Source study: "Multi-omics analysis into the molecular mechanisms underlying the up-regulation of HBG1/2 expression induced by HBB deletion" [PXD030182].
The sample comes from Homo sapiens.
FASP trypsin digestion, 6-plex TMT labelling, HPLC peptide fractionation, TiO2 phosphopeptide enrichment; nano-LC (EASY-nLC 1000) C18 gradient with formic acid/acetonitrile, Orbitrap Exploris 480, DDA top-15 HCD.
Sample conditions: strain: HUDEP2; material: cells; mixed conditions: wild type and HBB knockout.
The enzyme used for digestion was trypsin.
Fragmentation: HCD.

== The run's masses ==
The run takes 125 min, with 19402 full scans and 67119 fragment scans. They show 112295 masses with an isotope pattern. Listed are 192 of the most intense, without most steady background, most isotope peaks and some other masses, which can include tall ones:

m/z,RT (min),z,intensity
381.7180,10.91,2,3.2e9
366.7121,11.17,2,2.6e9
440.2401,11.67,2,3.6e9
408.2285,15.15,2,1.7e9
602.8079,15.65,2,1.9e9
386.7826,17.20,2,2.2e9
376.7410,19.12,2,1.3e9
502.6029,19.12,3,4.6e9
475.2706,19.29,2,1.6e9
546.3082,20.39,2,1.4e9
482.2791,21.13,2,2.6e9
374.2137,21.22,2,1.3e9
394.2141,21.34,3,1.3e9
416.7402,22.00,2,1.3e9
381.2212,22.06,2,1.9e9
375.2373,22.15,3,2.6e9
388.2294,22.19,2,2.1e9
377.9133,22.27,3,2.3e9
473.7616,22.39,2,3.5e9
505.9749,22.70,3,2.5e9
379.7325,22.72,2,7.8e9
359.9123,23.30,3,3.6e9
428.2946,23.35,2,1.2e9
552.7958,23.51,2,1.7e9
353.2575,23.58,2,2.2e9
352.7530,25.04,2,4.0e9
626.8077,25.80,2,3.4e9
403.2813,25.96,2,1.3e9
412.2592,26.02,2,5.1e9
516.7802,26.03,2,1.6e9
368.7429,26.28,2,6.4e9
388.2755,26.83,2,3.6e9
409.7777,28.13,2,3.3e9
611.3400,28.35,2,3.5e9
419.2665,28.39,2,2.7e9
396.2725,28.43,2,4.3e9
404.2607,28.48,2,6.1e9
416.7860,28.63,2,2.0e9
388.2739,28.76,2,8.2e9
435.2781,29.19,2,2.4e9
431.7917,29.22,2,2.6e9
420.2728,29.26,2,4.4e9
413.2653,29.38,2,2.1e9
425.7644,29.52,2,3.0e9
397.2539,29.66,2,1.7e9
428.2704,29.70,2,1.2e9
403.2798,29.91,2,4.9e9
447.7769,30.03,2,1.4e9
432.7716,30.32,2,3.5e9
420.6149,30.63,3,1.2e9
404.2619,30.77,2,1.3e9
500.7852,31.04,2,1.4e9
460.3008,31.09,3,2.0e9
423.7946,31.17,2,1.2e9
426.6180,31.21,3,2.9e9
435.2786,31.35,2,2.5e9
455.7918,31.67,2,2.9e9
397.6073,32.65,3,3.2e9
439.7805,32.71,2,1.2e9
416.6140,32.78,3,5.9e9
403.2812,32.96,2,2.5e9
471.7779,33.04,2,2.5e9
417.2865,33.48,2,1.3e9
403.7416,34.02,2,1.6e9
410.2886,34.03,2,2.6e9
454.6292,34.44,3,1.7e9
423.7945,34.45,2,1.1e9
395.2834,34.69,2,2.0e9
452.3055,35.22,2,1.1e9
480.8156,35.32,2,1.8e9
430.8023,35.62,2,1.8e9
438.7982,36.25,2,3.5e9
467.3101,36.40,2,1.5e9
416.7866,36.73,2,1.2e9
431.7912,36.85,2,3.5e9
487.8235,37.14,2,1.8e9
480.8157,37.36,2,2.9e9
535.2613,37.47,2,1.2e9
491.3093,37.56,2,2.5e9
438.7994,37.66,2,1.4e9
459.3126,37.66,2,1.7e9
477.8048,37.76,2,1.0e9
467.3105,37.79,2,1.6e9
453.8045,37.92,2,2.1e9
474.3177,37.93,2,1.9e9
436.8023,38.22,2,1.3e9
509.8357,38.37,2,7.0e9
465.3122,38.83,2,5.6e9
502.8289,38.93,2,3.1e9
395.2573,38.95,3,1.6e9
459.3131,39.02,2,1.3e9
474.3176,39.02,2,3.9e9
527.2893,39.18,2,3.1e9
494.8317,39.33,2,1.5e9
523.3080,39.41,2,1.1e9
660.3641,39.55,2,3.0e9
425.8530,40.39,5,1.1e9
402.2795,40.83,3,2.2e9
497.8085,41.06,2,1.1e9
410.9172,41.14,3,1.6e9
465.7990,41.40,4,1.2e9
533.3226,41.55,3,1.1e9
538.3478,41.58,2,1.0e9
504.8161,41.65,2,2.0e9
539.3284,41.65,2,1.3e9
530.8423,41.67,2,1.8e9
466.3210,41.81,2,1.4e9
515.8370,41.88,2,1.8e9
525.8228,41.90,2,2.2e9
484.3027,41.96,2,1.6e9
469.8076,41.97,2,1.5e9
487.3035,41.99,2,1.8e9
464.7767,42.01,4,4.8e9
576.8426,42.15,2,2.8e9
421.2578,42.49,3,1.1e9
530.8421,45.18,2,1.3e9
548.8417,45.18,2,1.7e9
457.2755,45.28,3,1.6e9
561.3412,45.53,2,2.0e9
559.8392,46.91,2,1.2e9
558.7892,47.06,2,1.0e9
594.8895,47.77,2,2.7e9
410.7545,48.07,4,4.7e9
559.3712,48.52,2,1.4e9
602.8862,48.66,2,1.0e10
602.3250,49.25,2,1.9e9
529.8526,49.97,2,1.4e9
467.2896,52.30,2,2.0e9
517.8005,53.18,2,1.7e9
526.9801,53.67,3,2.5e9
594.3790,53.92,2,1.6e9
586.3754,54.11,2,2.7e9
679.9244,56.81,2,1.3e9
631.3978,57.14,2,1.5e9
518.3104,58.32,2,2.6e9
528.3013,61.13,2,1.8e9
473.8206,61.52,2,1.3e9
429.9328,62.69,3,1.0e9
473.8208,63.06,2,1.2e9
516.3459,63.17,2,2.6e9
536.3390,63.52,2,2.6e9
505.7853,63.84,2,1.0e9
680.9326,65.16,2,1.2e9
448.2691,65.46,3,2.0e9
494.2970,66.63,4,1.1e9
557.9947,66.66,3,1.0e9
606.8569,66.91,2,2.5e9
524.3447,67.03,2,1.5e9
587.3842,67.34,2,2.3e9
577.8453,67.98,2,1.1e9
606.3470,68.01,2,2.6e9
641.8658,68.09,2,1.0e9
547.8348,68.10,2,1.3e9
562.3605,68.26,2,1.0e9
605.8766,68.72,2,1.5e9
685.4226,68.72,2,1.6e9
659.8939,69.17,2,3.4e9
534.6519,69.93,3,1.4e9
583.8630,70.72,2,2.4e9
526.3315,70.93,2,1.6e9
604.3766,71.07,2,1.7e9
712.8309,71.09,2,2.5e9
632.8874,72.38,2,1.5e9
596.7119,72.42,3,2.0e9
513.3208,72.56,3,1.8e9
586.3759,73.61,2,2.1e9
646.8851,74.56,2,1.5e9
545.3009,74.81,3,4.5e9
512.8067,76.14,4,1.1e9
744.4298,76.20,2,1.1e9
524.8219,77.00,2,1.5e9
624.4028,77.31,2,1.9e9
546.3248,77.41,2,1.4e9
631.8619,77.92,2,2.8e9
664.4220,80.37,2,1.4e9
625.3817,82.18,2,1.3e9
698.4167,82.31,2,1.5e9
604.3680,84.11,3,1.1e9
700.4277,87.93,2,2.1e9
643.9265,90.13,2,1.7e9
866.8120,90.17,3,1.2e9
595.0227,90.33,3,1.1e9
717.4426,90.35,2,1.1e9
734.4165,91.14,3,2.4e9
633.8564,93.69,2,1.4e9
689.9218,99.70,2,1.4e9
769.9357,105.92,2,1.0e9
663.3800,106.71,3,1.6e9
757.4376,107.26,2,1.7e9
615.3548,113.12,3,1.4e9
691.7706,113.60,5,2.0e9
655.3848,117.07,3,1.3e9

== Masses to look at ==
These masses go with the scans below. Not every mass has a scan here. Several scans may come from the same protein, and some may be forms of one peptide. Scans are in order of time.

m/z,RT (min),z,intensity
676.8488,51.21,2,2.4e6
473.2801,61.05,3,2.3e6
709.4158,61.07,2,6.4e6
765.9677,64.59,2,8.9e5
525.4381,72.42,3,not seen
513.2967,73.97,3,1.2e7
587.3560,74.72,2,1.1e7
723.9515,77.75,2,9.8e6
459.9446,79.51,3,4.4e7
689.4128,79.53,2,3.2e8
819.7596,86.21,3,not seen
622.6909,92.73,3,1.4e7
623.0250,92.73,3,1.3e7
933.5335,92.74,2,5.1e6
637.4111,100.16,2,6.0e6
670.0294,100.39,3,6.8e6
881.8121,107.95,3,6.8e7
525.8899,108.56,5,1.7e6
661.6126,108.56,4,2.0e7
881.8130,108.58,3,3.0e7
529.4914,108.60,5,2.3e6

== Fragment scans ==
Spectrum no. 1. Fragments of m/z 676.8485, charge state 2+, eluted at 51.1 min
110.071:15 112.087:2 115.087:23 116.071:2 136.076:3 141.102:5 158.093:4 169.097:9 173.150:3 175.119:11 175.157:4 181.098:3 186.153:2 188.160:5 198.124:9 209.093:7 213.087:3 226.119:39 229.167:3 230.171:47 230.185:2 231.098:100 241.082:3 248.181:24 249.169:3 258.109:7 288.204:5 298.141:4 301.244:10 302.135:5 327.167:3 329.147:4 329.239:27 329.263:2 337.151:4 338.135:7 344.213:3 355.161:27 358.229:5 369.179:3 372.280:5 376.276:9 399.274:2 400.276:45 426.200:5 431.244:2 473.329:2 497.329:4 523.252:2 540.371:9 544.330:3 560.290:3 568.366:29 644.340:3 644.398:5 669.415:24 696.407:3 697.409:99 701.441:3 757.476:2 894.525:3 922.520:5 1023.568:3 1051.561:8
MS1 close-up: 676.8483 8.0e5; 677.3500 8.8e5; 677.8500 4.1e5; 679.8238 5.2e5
What each peak is: y2 231.098 | y3 302.135 | b1 329.239 | b2 400.276 | b3 497.329 | b4 568.366 | b5 697.409 | b7 922.520 | b8 1051.561 | y2-H2O 213.087 | a1 301.244 | a2 372.280 | a4 540.371 | a5 669.415 | a7 894.525 | a8 1023.568 | AP-CO internal 141.102 | AP internal 169.097 | PQ-CO internal 198.124 | PQ internal 226.119 | QE internal 258.109 | PAE internal 298.141 | QEA internal 329.147 | EPQ-H2O internal 337.151 | EPQ internal 355.161 | APAE internal 369.179 | AEPQ internal 426.200 | PAEPQ internal 523.252 | whole tag 230.171
Peptide call: [+229.1629]-VAPAEPQEAPD, very high

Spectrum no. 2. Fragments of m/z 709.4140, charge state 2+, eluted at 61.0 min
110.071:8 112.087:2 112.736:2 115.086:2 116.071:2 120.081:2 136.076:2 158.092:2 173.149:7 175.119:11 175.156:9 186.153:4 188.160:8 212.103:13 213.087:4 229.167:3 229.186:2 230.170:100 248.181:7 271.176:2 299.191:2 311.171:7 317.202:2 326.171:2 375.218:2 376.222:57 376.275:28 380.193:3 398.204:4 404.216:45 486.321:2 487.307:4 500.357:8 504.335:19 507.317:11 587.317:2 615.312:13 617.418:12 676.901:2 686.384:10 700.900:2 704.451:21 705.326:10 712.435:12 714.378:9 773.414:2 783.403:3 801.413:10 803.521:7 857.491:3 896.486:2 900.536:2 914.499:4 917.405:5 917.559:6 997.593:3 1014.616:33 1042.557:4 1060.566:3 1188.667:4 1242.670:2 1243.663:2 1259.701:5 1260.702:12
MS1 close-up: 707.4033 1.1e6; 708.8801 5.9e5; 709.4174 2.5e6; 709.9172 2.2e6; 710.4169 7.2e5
What each peak is: y1 376.275 | y2 504.335 | y3 617.418 | y4 704.451 | y5 803.521 | y6 917.559 | y7 1014.616 | b1 404.216 | b3 615.312 | b4 714.378 | b5 801.413 | b6 914.499 | b7 1042.557 | y2-H2O 486.321 | y2-NH3 487.307 | y6-NH3 900.536 | y7-NH3 997.593 | b5-H2O 783.403 | b6-H2O 896.486 | a1 376.222 | a3 587.317 | a4 686.384 | a5 773.414 | precursor-NH3^2 700.900 | PN internal 212.103 | PNV internal 311.171 | PNVS internal 398.204 | whole tag 230.170
Peptide call: [+229.1629]-C[+71.0371]PNVSLQK[+229.1629], high
Apparently also in the isolation window: [+229.1629]-SSEGDPDLVLR [z=2] - y1 175.119 | y4 500.357 | b5 705.326 | y6 712.435 | b7 917.405

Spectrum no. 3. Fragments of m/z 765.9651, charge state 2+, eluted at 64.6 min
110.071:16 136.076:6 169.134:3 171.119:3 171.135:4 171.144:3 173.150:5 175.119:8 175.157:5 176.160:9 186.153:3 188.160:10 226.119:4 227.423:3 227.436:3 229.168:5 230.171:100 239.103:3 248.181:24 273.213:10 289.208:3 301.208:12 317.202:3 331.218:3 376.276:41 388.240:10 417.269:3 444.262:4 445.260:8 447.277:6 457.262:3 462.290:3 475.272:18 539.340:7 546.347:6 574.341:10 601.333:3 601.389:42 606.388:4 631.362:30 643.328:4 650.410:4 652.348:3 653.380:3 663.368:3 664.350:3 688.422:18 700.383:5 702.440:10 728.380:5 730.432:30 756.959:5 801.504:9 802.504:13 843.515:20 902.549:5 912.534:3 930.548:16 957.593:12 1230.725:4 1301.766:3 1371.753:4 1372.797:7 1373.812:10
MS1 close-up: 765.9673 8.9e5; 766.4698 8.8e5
What each peak is: y1 376.276 | y3 601.389 | y4 688.422 | y5 801.504 | y7 957.593 | y10 1230.725 | b1 301.208 | b2 388.240 | b3 475.272 | b4 574.341 | b5 631.362 | b6 730.432 | b7 843.515 | b8 930.548 | b3-H2O 457.262 | b8-H2O 912.534 | a1 273.213 | a3 447.277 | a4 546.347 | a6 702.440 | a8 902.549 | precursor-H2O^2 756.959 | PQ internal 226.119 | whole tag 230.171
Peptide call: [+229.1629]-ASSVGVLSPQK[+229.1629], very high

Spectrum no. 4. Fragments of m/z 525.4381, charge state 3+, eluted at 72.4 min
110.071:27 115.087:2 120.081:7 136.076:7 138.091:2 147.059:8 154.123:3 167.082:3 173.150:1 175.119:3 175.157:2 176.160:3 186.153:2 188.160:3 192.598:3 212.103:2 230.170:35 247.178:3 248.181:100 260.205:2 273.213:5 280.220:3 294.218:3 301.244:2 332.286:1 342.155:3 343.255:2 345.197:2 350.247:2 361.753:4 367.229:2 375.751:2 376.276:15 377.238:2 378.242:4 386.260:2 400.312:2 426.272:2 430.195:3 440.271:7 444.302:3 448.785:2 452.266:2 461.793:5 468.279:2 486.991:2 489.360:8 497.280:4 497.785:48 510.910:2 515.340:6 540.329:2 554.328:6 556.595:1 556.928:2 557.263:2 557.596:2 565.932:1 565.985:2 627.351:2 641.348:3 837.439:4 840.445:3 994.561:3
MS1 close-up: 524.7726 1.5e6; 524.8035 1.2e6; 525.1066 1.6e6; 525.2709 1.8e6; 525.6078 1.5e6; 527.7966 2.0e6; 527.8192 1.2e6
What each peak is: none made
Peptide call: unknown

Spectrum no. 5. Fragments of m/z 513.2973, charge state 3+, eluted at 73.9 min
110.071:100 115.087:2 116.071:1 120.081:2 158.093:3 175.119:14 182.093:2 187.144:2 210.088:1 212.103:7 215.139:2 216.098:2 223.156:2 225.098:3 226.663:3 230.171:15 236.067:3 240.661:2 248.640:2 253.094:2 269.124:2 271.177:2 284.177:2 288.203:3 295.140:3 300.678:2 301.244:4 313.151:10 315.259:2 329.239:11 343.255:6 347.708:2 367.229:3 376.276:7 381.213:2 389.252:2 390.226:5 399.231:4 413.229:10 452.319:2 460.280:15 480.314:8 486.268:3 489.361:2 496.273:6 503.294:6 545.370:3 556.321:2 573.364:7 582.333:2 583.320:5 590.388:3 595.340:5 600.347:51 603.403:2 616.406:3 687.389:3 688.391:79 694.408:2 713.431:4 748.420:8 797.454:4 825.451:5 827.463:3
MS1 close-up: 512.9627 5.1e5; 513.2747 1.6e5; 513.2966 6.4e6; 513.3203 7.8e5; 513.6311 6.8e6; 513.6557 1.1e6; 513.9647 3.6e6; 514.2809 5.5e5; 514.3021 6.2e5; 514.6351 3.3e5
What each peak is: y1 175.119 | y2 288.203 | y3 389.252 | y4 503.294 | y5 600.347 | y5^2 300.678 | y6 713.431 | b1 329.239 | b2 460.280 | b3 573.364 | b4 688.391 | b5 825.451 | b5^2 413.229 | y1-NH3 158.093 | y2-NH3 271.177 | y4-NH3 486.268 | y5-H2O 582.333 | y5-NH3 583.320 | a1 301.244 | a3 545.370 | a5 797.454 | TI-CO internal 187.144 | PN internal 212.103 | TI internal 215.139 | NT internal 216.098 | DH-CO internal 225.098 | DH internal 253.094 | PNT-H2O internal 295.140 | PNT internal 313.151 | H immonium 110.071 | whole tag 230.171
Peptide call: [+229.1629]-VMIDHIPNTIR, very high

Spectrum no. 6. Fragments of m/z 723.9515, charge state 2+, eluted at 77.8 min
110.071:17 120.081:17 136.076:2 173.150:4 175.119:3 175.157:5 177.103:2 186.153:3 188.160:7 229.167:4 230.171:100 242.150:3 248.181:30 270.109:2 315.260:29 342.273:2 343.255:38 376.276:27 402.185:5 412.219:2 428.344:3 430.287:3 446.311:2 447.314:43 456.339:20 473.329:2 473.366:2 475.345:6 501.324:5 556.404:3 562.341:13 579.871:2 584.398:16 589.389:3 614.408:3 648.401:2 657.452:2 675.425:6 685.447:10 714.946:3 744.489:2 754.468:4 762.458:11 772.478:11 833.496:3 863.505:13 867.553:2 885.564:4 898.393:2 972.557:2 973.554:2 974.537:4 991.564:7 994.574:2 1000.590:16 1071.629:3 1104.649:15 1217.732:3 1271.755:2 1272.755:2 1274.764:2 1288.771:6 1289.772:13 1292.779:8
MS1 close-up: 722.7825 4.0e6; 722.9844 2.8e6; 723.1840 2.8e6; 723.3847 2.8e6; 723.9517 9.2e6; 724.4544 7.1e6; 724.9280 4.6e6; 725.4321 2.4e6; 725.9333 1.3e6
What each peak is: y1 376.276 | y2 447.314 | y3 562.341 | y4 675.425 | y5 762.458 | y6 863.505 | y7 991.564 | y8 1104.649 | b1 343.255 | b2 456.339 | b3 584.398 | b4 685.447 | b5 772.478 | b6 885.564 | b7 1000.590 | b8 1071.629 | y2-NH3 430.287 | y7-H2O 973.554 | y7-NH3 974.537 | b5-H2O 754.468 | b6-H2O 867.553 | a1 315.260 | a2 428.344 | a3 556.404 | a4 657.452 | precursor-H2O^2 714.946 | LQ internal 242.150 | whole tag 230.171
Peptide call: [+229.1629]-ILQTSIDAK[+229.1629], very high

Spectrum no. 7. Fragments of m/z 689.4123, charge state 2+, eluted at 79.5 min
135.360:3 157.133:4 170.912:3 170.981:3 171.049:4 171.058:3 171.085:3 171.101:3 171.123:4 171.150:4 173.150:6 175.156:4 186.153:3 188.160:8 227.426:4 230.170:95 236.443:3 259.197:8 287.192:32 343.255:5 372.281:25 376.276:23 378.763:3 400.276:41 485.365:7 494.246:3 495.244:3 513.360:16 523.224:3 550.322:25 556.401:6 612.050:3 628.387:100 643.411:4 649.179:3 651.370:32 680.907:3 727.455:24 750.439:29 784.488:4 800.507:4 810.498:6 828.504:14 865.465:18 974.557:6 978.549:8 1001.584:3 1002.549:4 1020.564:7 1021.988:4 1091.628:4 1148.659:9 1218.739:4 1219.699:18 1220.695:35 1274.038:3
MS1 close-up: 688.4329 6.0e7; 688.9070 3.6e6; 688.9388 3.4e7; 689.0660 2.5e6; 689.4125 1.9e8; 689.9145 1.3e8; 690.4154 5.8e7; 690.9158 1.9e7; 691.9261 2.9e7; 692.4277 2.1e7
What each peak is: y1 376.276 | y2 550.322 | y3 651.370 | y4 750.439 | y5 865.465 | y6 978.549 | y7 1091.628 | b1 287.192 | b2 400.276 | b3 513.360 | b4 628.387 | b5 727.455 | b6 828.504 | b7 1002.549 | b6-H2O 810.498 | a1 259.197 | a2 372.281 | a3 485.365 | a6 800.507 | a7 974.557 | whole tag 230.170
Peptide call: [+229.1629]-GLLDVTC[+71.0371]K[+229.1629], high

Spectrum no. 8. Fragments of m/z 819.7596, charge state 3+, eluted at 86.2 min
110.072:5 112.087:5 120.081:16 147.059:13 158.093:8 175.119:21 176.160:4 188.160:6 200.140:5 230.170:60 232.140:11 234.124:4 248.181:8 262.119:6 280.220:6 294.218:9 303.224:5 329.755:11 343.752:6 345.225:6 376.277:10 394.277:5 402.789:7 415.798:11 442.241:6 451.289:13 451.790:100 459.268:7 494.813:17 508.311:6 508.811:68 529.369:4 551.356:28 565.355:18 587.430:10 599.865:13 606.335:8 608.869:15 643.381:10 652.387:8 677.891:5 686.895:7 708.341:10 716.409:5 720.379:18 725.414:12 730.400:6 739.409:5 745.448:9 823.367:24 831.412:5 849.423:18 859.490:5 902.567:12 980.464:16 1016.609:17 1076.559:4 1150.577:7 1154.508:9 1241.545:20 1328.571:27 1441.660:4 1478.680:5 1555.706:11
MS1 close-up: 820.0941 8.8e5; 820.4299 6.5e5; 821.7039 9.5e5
What each peak is: y1 175.119 | y2 232.140 | y3 345.225 | y4 459.268 | y5 606.335 | y6 720.379 | y7 849.423 | y8 980.464 | y9 1154.508 | y10 1241.545 | y11 1328.571 | y12 1441.660 | y13 1555.706 | b1 587.430 | b1^2 294.218 | b2^2 343.752 | b3^2 394.277 | b4 902.567 | b4^2 451.790 | b5 1016.609 | b5^2 508.811 | b6^2 565.355 | b7^2 608.869 | b8^2 652.387 | b9^2 739.409 | y1-NH3 158.093 | y4-NH3 442.241 | y7-H2O 831.412 | b7-H2O^2 599.865 | b8-H2O^2 643.381 | b9-H2O^2 730.400 | NF-CO internal 234.124 | NF internal 262.119 | R-NH3 immonium 112.087 | F immonium 120.081 | whole tag 230.170
Peptide call: [+229.1629]-K[+229.1629]VTDNISSC[+71.0371]MENFNLGR, high

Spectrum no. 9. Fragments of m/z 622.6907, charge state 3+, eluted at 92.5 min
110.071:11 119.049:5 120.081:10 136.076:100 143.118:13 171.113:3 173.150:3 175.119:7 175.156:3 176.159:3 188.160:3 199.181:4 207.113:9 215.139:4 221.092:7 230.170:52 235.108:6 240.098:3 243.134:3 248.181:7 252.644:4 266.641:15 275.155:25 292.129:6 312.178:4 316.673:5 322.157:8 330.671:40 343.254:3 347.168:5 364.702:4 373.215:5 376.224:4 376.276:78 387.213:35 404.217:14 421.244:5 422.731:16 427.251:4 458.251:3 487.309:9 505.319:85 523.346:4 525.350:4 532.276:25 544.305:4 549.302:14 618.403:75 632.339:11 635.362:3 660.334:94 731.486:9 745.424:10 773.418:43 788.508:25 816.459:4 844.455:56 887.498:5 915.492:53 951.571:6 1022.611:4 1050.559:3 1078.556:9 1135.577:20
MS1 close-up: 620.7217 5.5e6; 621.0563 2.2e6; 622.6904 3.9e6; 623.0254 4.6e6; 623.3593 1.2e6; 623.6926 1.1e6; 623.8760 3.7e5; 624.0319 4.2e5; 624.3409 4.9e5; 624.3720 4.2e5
What each peak is: y1 376.276 | y2 505.319 | y3 618.403 | y4 731.486 | y5 788.508 | y6 951.571 | y7 1022.611 | b1 404.217 | b2 532.276 | b3 660.334 | b4 773.418 | b5 844.455 | b6 915.492 | b7 1078.556 | b8 1135.577 | y2-H2O 487.309 | a1 376.224 | a3 632.339 | a4 745.424 | a5 816.459 | a6 887.498 | a7 1050.559 | GI-CO internal 143.118 | GI internal 171.113 | AY-CO internal 207.113 | LE-CO internal 215.139 | YG internal 221.092 | AY internal 235.108 | LE internal 243.134 | AYG internal 292.129 | Y immonium 136.076 | whole tag 230.170
Peptide call: [+229.1629]-C[+71.0371]QQLAAYGILEK[+229.1629], high

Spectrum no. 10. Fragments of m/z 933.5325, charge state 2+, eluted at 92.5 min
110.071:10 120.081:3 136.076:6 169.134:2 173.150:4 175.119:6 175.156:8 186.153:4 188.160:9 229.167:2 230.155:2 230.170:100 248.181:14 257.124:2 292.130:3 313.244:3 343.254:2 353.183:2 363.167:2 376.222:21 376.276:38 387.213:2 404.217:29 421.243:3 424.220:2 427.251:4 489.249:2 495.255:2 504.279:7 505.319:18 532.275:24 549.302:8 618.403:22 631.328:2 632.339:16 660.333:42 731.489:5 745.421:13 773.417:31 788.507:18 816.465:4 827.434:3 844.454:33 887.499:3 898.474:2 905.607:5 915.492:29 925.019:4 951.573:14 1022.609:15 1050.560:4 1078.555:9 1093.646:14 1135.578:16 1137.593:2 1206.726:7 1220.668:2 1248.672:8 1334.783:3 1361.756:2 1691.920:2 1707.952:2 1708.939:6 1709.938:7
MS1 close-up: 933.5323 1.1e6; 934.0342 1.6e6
The same neutral mass as scan 9, in a different charge state and at about the same time. The peaks in common include scan 9's b8, y1, y2, y3, y4, y5, y6 and y7.
What each peak is: y1 376.276 | y2 505.319 | y3 618.403 | y4 731.489 | y5 788.507 | y6 951.573 | y7 1022.609 | y8 1093.646 | y9 1206.726 | y10 1334.783 | b1 404.217 | b2 532.275 | b3 660.333 | b4 773.417 | b5 844.454 | b6 915.492 | b7 1078.555 | b8 1135.578 | b9 1248.672 | b10 1361.756 | b5-NH3 827.434 | b6-NH3 898.474 | a1 376.222 | a2 504.279 | a3 632.339 | a4 745.421 | a5 816.465 | a6 887.499 | a7 1050.560 | a9 1220.668 | precursor-NH3^2 925.019 | QQ internal 257.124 | AYG internal 292.130 | AAYG internal 363.167 | Y immonium 136.076 | whole tag 230.170
Peptide call: [+229.1629]-C[+71.0371]QQLAAYGILEK[+229.1629], high

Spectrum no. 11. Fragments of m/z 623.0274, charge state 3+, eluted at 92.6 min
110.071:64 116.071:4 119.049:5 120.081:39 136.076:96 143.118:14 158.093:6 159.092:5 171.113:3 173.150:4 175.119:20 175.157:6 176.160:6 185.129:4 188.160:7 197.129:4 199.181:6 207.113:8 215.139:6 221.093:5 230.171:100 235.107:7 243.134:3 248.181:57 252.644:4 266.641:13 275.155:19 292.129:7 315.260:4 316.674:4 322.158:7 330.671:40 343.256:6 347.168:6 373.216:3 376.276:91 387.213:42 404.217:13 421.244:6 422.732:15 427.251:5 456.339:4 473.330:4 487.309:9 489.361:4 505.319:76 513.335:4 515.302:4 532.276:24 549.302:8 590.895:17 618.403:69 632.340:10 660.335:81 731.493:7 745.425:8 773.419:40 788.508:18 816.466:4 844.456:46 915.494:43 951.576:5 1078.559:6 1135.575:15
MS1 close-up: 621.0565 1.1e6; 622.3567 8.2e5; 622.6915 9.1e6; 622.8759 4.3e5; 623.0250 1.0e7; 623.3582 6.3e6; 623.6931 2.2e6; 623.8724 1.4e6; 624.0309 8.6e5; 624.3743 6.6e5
What each peak is: y1 376.276 | y2 505.319 | y3 618.403 | y4 731.493 | y5 788.508 | y6 951.576 | b1 404.217 | b2 532.276 | b3 660.335 | b4 773.419 | b5 844.456 | b6 915.494 | b7 1078.559 | b8 1135.575 | y2-H2O 487.309 | a3 632.340 | a4 745.425 | a5 816.466 | GI-CO internal 143.118 | GI internal 171.113 | LA internal 185.129 | AY-CO internal 207.113 | LE-CO internal 215.139 | YG internal 221.093 | AY internal 235.107 | LE internal 243.134 | AYG internal 292.129 | Y immonium 136.076 | whole tag 230.171
Peptide call: [+229.1629]-C[+71.0371]QQLAAYGILEK[+229.1629] at M+1, high

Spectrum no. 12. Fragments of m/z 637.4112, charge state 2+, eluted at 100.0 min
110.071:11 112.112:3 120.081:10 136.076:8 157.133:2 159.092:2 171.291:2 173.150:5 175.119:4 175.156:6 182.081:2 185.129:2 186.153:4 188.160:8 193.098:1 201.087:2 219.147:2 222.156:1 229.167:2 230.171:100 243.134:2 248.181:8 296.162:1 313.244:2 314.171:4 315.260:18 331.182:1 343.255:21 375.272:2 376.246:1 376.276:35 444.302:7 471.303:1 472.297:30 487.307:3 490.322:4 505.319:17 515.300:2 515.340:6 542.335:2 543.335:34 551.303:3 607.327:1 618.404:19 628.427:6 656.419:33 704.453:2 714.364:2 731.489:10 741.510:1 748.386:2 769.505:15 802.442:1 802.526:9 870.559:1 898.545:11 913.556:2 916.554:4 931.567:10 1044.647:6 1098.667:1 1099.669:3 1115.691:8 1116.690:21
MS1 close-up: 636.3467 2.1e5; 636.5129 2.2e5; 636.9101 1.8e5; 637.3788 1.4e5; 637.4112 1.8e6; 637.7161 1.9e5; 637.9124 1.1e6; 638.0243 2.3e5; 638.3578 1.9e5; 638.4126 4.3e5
What each peak is: y1 376.276 | y2 505.319 | y3 618.404 | y4 731.489 | y5 802.526 | y6 931.567 | b1 343.255 | b2 472.297 | b3 543.335 | b4 656.419 | b5 769.505 | b6 898.545 | y2-H2O 487.307 | y6-H2O 913.556 | a1 315.260 | a2 444.302 | a3 515.340 | a4 628.427 | a5 741.510 | AL-CO internal 157.133 | AL internal 185.129 | EA internal 201.087 | LE internal 243.134 | EAL-H2O internal 296.162 | EAL internal 314.171 | whole tag 230.171
Peptide call: [+229.1629]-LEALLEK[+229.1629], very high

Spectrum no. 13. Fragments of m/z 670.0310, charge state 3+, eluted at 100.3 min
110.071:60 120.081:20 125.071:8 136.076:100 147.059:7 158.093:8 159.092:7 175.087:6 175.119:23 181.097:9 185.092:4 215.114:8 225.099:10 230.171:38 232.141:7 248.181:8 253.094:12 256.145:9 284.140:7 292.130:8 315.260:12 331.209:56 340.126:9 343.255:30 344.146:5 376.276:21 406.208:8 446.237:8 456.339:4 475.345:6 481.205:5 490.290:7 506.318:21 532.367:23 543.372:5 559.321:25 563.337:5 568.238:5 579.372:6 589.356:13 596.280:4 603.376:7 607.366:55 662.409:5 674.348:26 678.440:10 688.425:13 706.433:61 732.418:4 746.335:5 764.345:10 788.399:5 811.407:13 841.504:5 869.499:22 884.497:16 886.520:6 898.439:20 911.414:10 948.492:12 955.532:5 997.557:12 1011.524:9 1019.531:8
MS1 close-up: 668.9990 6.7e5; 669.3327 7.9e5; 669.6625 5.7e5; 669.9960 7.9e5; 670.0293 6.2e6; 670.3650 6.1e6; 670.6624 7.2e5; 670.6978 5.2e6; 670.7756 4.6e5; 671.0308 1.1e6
What each peak is: y1 175.119 | y2 232.141 | y3 331.209 | y4 446.237 | y5 559.321 | y6 674.348 | y7 811.407 | y7^2 406.208 | y8 898.439 | y9 1011.524 | b1 343.255 | b2 506.318 | b3 607.366 | b4 706.433 | b5 869.499 | b6 997.557 | y1-NH3 158.093 | y2-NH3 215.114 | b3-H2O 589.356 | b4-H2O 688.425 | a1 315.260 | a3 579.372 | a4 678.440 | a5 841.504 | SH internal 225.099 | HD internal 253.094 | YQ internal 292.130 | SHD internal 340.126 | DID internal 344.146 | HDID internal 481.205 | H immonium 110.071 | Y immonium 136.076 | whole tag 230.171
Peptide call: [+229.1629]-IYTVYQLSHDIDVGR, very high

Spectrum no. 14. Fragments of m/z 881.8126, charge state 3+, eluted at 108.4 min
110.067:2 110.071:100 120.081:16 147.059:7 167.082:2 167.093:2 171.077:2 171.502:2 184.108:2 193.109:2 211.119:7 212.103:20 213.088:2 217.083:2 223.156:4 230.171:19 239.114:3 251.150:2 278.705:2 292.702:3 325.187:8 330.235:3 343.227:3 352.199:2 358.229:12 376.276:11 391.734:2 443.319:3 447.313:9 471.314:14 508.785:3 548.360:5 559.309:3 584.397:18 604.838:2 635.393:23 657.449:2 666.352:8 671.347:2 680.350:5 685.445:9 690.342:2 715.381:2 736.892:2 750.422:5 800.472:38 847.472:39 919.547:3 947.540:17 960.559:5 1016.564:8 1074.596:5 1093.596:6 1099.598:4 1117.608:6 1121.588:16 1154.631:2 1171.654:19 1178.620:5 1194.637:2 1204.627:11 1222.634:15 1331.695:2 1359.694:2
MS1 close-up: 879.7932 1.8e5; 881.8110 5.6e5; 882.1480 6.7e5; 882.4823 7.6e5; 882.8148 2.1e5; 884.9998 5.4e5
What each peak is: y1 376.276 | y2 447.313 | y3 548.360 | y4 635.393 | y5 750.422 | y6 847.472 | y7 960.559 | y8 1074.596 | y9 1171.654 | b1 358.229 | b2 471.314 | b3 584.397 | b4 685.445 | b5 800.472 | b6 947.540 | b7 1121.588 | b8 1222.634 | b9 1359.694 | b9^2 680.350 | b10^2 736.892 | y9-NH3 1154.631 | b8-H2O 1204.627 | b9-H2O^2 671.347 | a1 330.235 | a2 443.319 | a4 657.449 | a6 919.547 | a7 1093.596 | a8 1194.637 | a9 1331.695 | PN-CO internal 184.108 | TH-CO internal 211.119 | PN internal 212.103 | PD internal 213.088 | TD internal 217.083 | HL-CO internal 223.156 | TH internal 239.114 | HL internal 251.150 | LPN internal 325.187 | THL internal 352.199 | H immonium 110.071 | F immonium 120.081 | whole tag 230.171
Peptide call: [+229.1629]-QLLTDFC[+71.0371]THLPNLPDSTAK[+229.1629], high

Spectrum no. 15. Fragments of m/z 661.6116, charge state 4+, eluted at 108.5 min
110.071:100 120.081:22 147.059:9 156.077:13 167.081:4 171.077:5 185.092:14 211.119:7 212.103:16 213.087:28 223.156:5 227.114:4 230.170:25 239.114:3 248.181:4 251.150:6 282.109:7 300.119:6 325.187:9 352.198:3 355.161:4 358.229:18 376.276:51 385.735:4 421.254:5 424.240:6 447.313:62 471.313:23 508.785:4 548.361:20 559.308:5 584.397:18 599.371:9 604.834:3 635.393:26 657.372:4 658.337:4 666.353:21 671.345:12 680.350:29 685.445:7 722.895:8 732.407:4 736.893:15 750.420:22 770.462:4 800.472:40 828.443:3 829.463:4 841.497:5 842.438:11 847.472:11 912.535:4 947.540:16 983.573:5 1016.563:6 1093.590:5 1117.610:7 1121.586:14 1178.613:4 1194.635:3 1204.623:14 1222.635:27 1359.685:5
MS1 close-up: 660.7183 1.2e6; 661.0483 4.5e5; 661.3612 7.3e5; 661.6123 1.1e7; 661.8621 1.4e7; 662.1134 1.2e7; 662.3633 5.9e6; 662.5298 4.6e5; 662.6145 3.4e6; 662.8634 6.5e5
The same neutral mass as scan 14, at another charge and at about the same time. Recurring here: scan 14's b9^2, b10^2, y1, y2, y3, y4, y5 and y6.
What each peak is: y1 376.276 | y2 447.313 | y3 548.361 | y4 635.393 | y5 750.420 | y6 847.472 | y6^2 424.240 | b1 358.229 | b2 471.313 | b3 584.397 | b4 685.445 | b5 800.472 | b6 947.540 | b7 1121.586 | b8 1222.635 | b9 1359.685 | b9^2 680.350 | b10^2 736.893 | b12^2 842.438 | y5-H2O 732.407 | y6-H2O 829.463 | b8-H2O 1204.623 | b9-H2O^2 671.345 | a7 1093.590 | a8 1194.635 | PD-CO internal 185.092 | TH-CO internal 211.119 | PN internal 212.103 | PD internal 213.087 | HL-CO internal 223.156 | TH internal 239.114 | HL internal 251.150 | PDS-H2O internal 282.109 | PDS internal 300.119 | LPN internal 325.187 | THL internal 352.198 | H immonium 110.071 | F immonium 120.081 | whole tag 230.170
Peptide call: [+229.1629]-QLLTDFC[+71.0371]THLPNLPDSTAK[+229.1629], high

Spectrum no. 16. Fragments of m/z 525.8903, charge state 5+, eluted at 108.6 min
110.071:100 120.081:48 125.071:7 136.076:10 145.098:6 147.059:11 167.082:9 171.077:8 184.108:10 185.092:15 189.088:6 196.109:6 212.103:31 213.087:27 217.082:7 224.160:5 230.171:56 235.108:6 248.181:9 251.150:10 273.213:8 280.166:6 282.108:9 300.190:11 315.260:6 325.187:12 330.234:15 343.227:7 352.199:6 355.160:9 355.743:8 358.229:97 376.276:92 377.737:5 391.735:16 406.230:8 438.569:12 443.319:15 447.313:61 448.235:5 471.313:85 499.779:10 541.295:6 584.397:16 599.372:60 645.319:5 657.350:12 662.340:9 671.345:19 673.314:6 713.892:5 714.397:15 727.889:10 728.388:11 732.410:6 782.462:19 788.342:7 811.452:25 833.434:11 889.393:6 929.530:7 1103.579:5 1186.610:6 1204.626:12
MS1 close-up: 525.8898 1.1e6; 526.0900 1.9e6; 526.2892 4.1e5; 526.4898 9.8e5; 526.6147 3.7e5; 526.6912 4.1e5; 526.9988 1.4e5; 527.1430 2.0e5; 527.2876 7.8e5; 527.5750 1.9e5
What each peak is: y1 376.276 | y2 447.313 | y2^2 224.160 | b1 358.229 | b2 471.313 | b3 584.397 | b5 782.462 | b6 929.530 | b7 1103.579 | b8 1204.626 | b9^2 671.345 | b10^2 727.889 | b12^2 833.434 | y5-H2O 732.410 | b8-H2O 1186.610 | b9-H2O^2 662.340 | a1 330.234 | a2 443.319 | ST-H2O internal 171.077 | PN-CO internal 184.108 | PD-CO internal 185.092 | ST internal 189.088 | PN internal 212.103 | PD internal 213.087 | HL internal 251.150 | LPN internal 325.187 | THL internal 352.199 | H immonium 110.071 | F immonium 120.081 | whole tag 230.171 | b10^2 M+1 728.388
Peptide call: [+229.1629]-QLLTD[-18.0106]FC[+71.0371]THLPNLPDSTAK[+229.1629], very low; alternatively [+229.1629]-QLLT[-18.0106]DFC[+71.0371]THLPNLPDSTAK[+229.1629], very low
Same sequence; the site is what is uncertain.

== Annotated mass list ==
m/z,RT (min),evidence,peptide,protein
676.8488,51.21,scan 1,[+229.1629]-VAPAEPQEAPD,TKFC
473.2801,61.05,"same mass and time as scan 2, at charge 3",[+229.1629]-C[+71.0371]PNVSLQK[+229.1629],THADA
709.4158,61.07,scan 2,[+229.1629]-C[+71.0371]PNVSLQK[+229.1629],THADA
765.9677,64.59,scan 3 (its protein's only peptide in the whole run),[+229.1629]-ASSVGVLSPQK[+229.1629],HMGXB4 (rests on one peptide)
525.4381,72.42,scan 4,unassigned,-
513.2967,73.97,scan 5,[+229.1629]-VMIDHIPNTIR,THADA
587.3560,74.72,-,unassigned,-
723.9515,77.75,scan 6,[+229.1629]-ILQTSIDAK[+229.1629],THADA
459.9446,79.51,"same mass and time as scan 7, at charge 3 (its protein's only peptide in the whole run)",[+229.1629]-GLLDVTC[+71.0371]K[+229.1629],SKP1 (rests on one peptide)
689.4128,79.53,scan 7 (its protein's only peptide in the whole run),[+229.1629]-GLLDVTC[+71.0371]K[+229.1629],SKP1 (rests on one peptide)
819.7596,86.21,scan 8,[+229.1629]-K[+229.1629]VTDNISSC[+71.0371]MENFNLGR,THADA
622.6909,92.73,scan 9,[+229.1629]-C[+71.0371]QQLAAYGILEK[+229.1629],COPS4
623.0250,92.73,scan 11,[+229.1629]-C[+71.0371]QQLAAYGILEK[+229.1629] at M+1,COPS4
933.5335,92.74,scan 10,[+229.1629]-C[+71.0371]QQLAAYGILEK[+229.1629],COPS4
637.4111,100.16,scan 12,[+229.1629]-LEALLEK[+229.1629],THADA (or a close relative)
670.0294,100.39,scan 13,[+229.1629]-IYTVYQLSHDIDVGR,THADA
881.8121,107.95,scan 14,[+229.1629]-QLLTDFC[+71.0371]THLPNLPDSTAK[+229.1629],COPS4
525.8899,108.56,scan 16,[+229.1629]-QLLTD[-18.0106]FC[+71.0371]THLPNLPDSTAK[+229.1629] (only a guess),"COPS4, if the peptide is right"
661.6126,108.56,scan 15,[+229.1629]-QLLTDFC[+71.0371]THLPNLPDSTAK[+229.1629],COPS4
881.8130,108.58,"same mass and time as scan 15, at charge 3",[+229.1629]-QLLTDFC[+71.0371]THLPNLPDSTAK[+229.1629],COPS4
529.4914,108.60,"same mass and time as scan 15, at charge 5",[+229.1629]-QLLTDFC[+71.0371]THLPNLPDSTAK[+229.1629],COPS4

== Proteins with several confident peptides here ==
- Scans 2, 5, 6, 8, 12 and 13: 6 peptides of tRNA (32-2'-O)-methyltransferase regulator THADA (THADA, Q6YHU6). These scans cover residues 136-152, 567-575, 773-787, 1126-1133, 1374-1384 and 1561-1567 of its 1953 residues. 1 of the peptides could also come from a close relative.
- Scans 9, 10, 11, 14 and 15: 2 peptides of COP9 signalosome complex subunit 4 (COPS4, Q9BT78). These scans cover residues 64-82 and 255-266 of its 406 residues. Scan 16 may belong here too.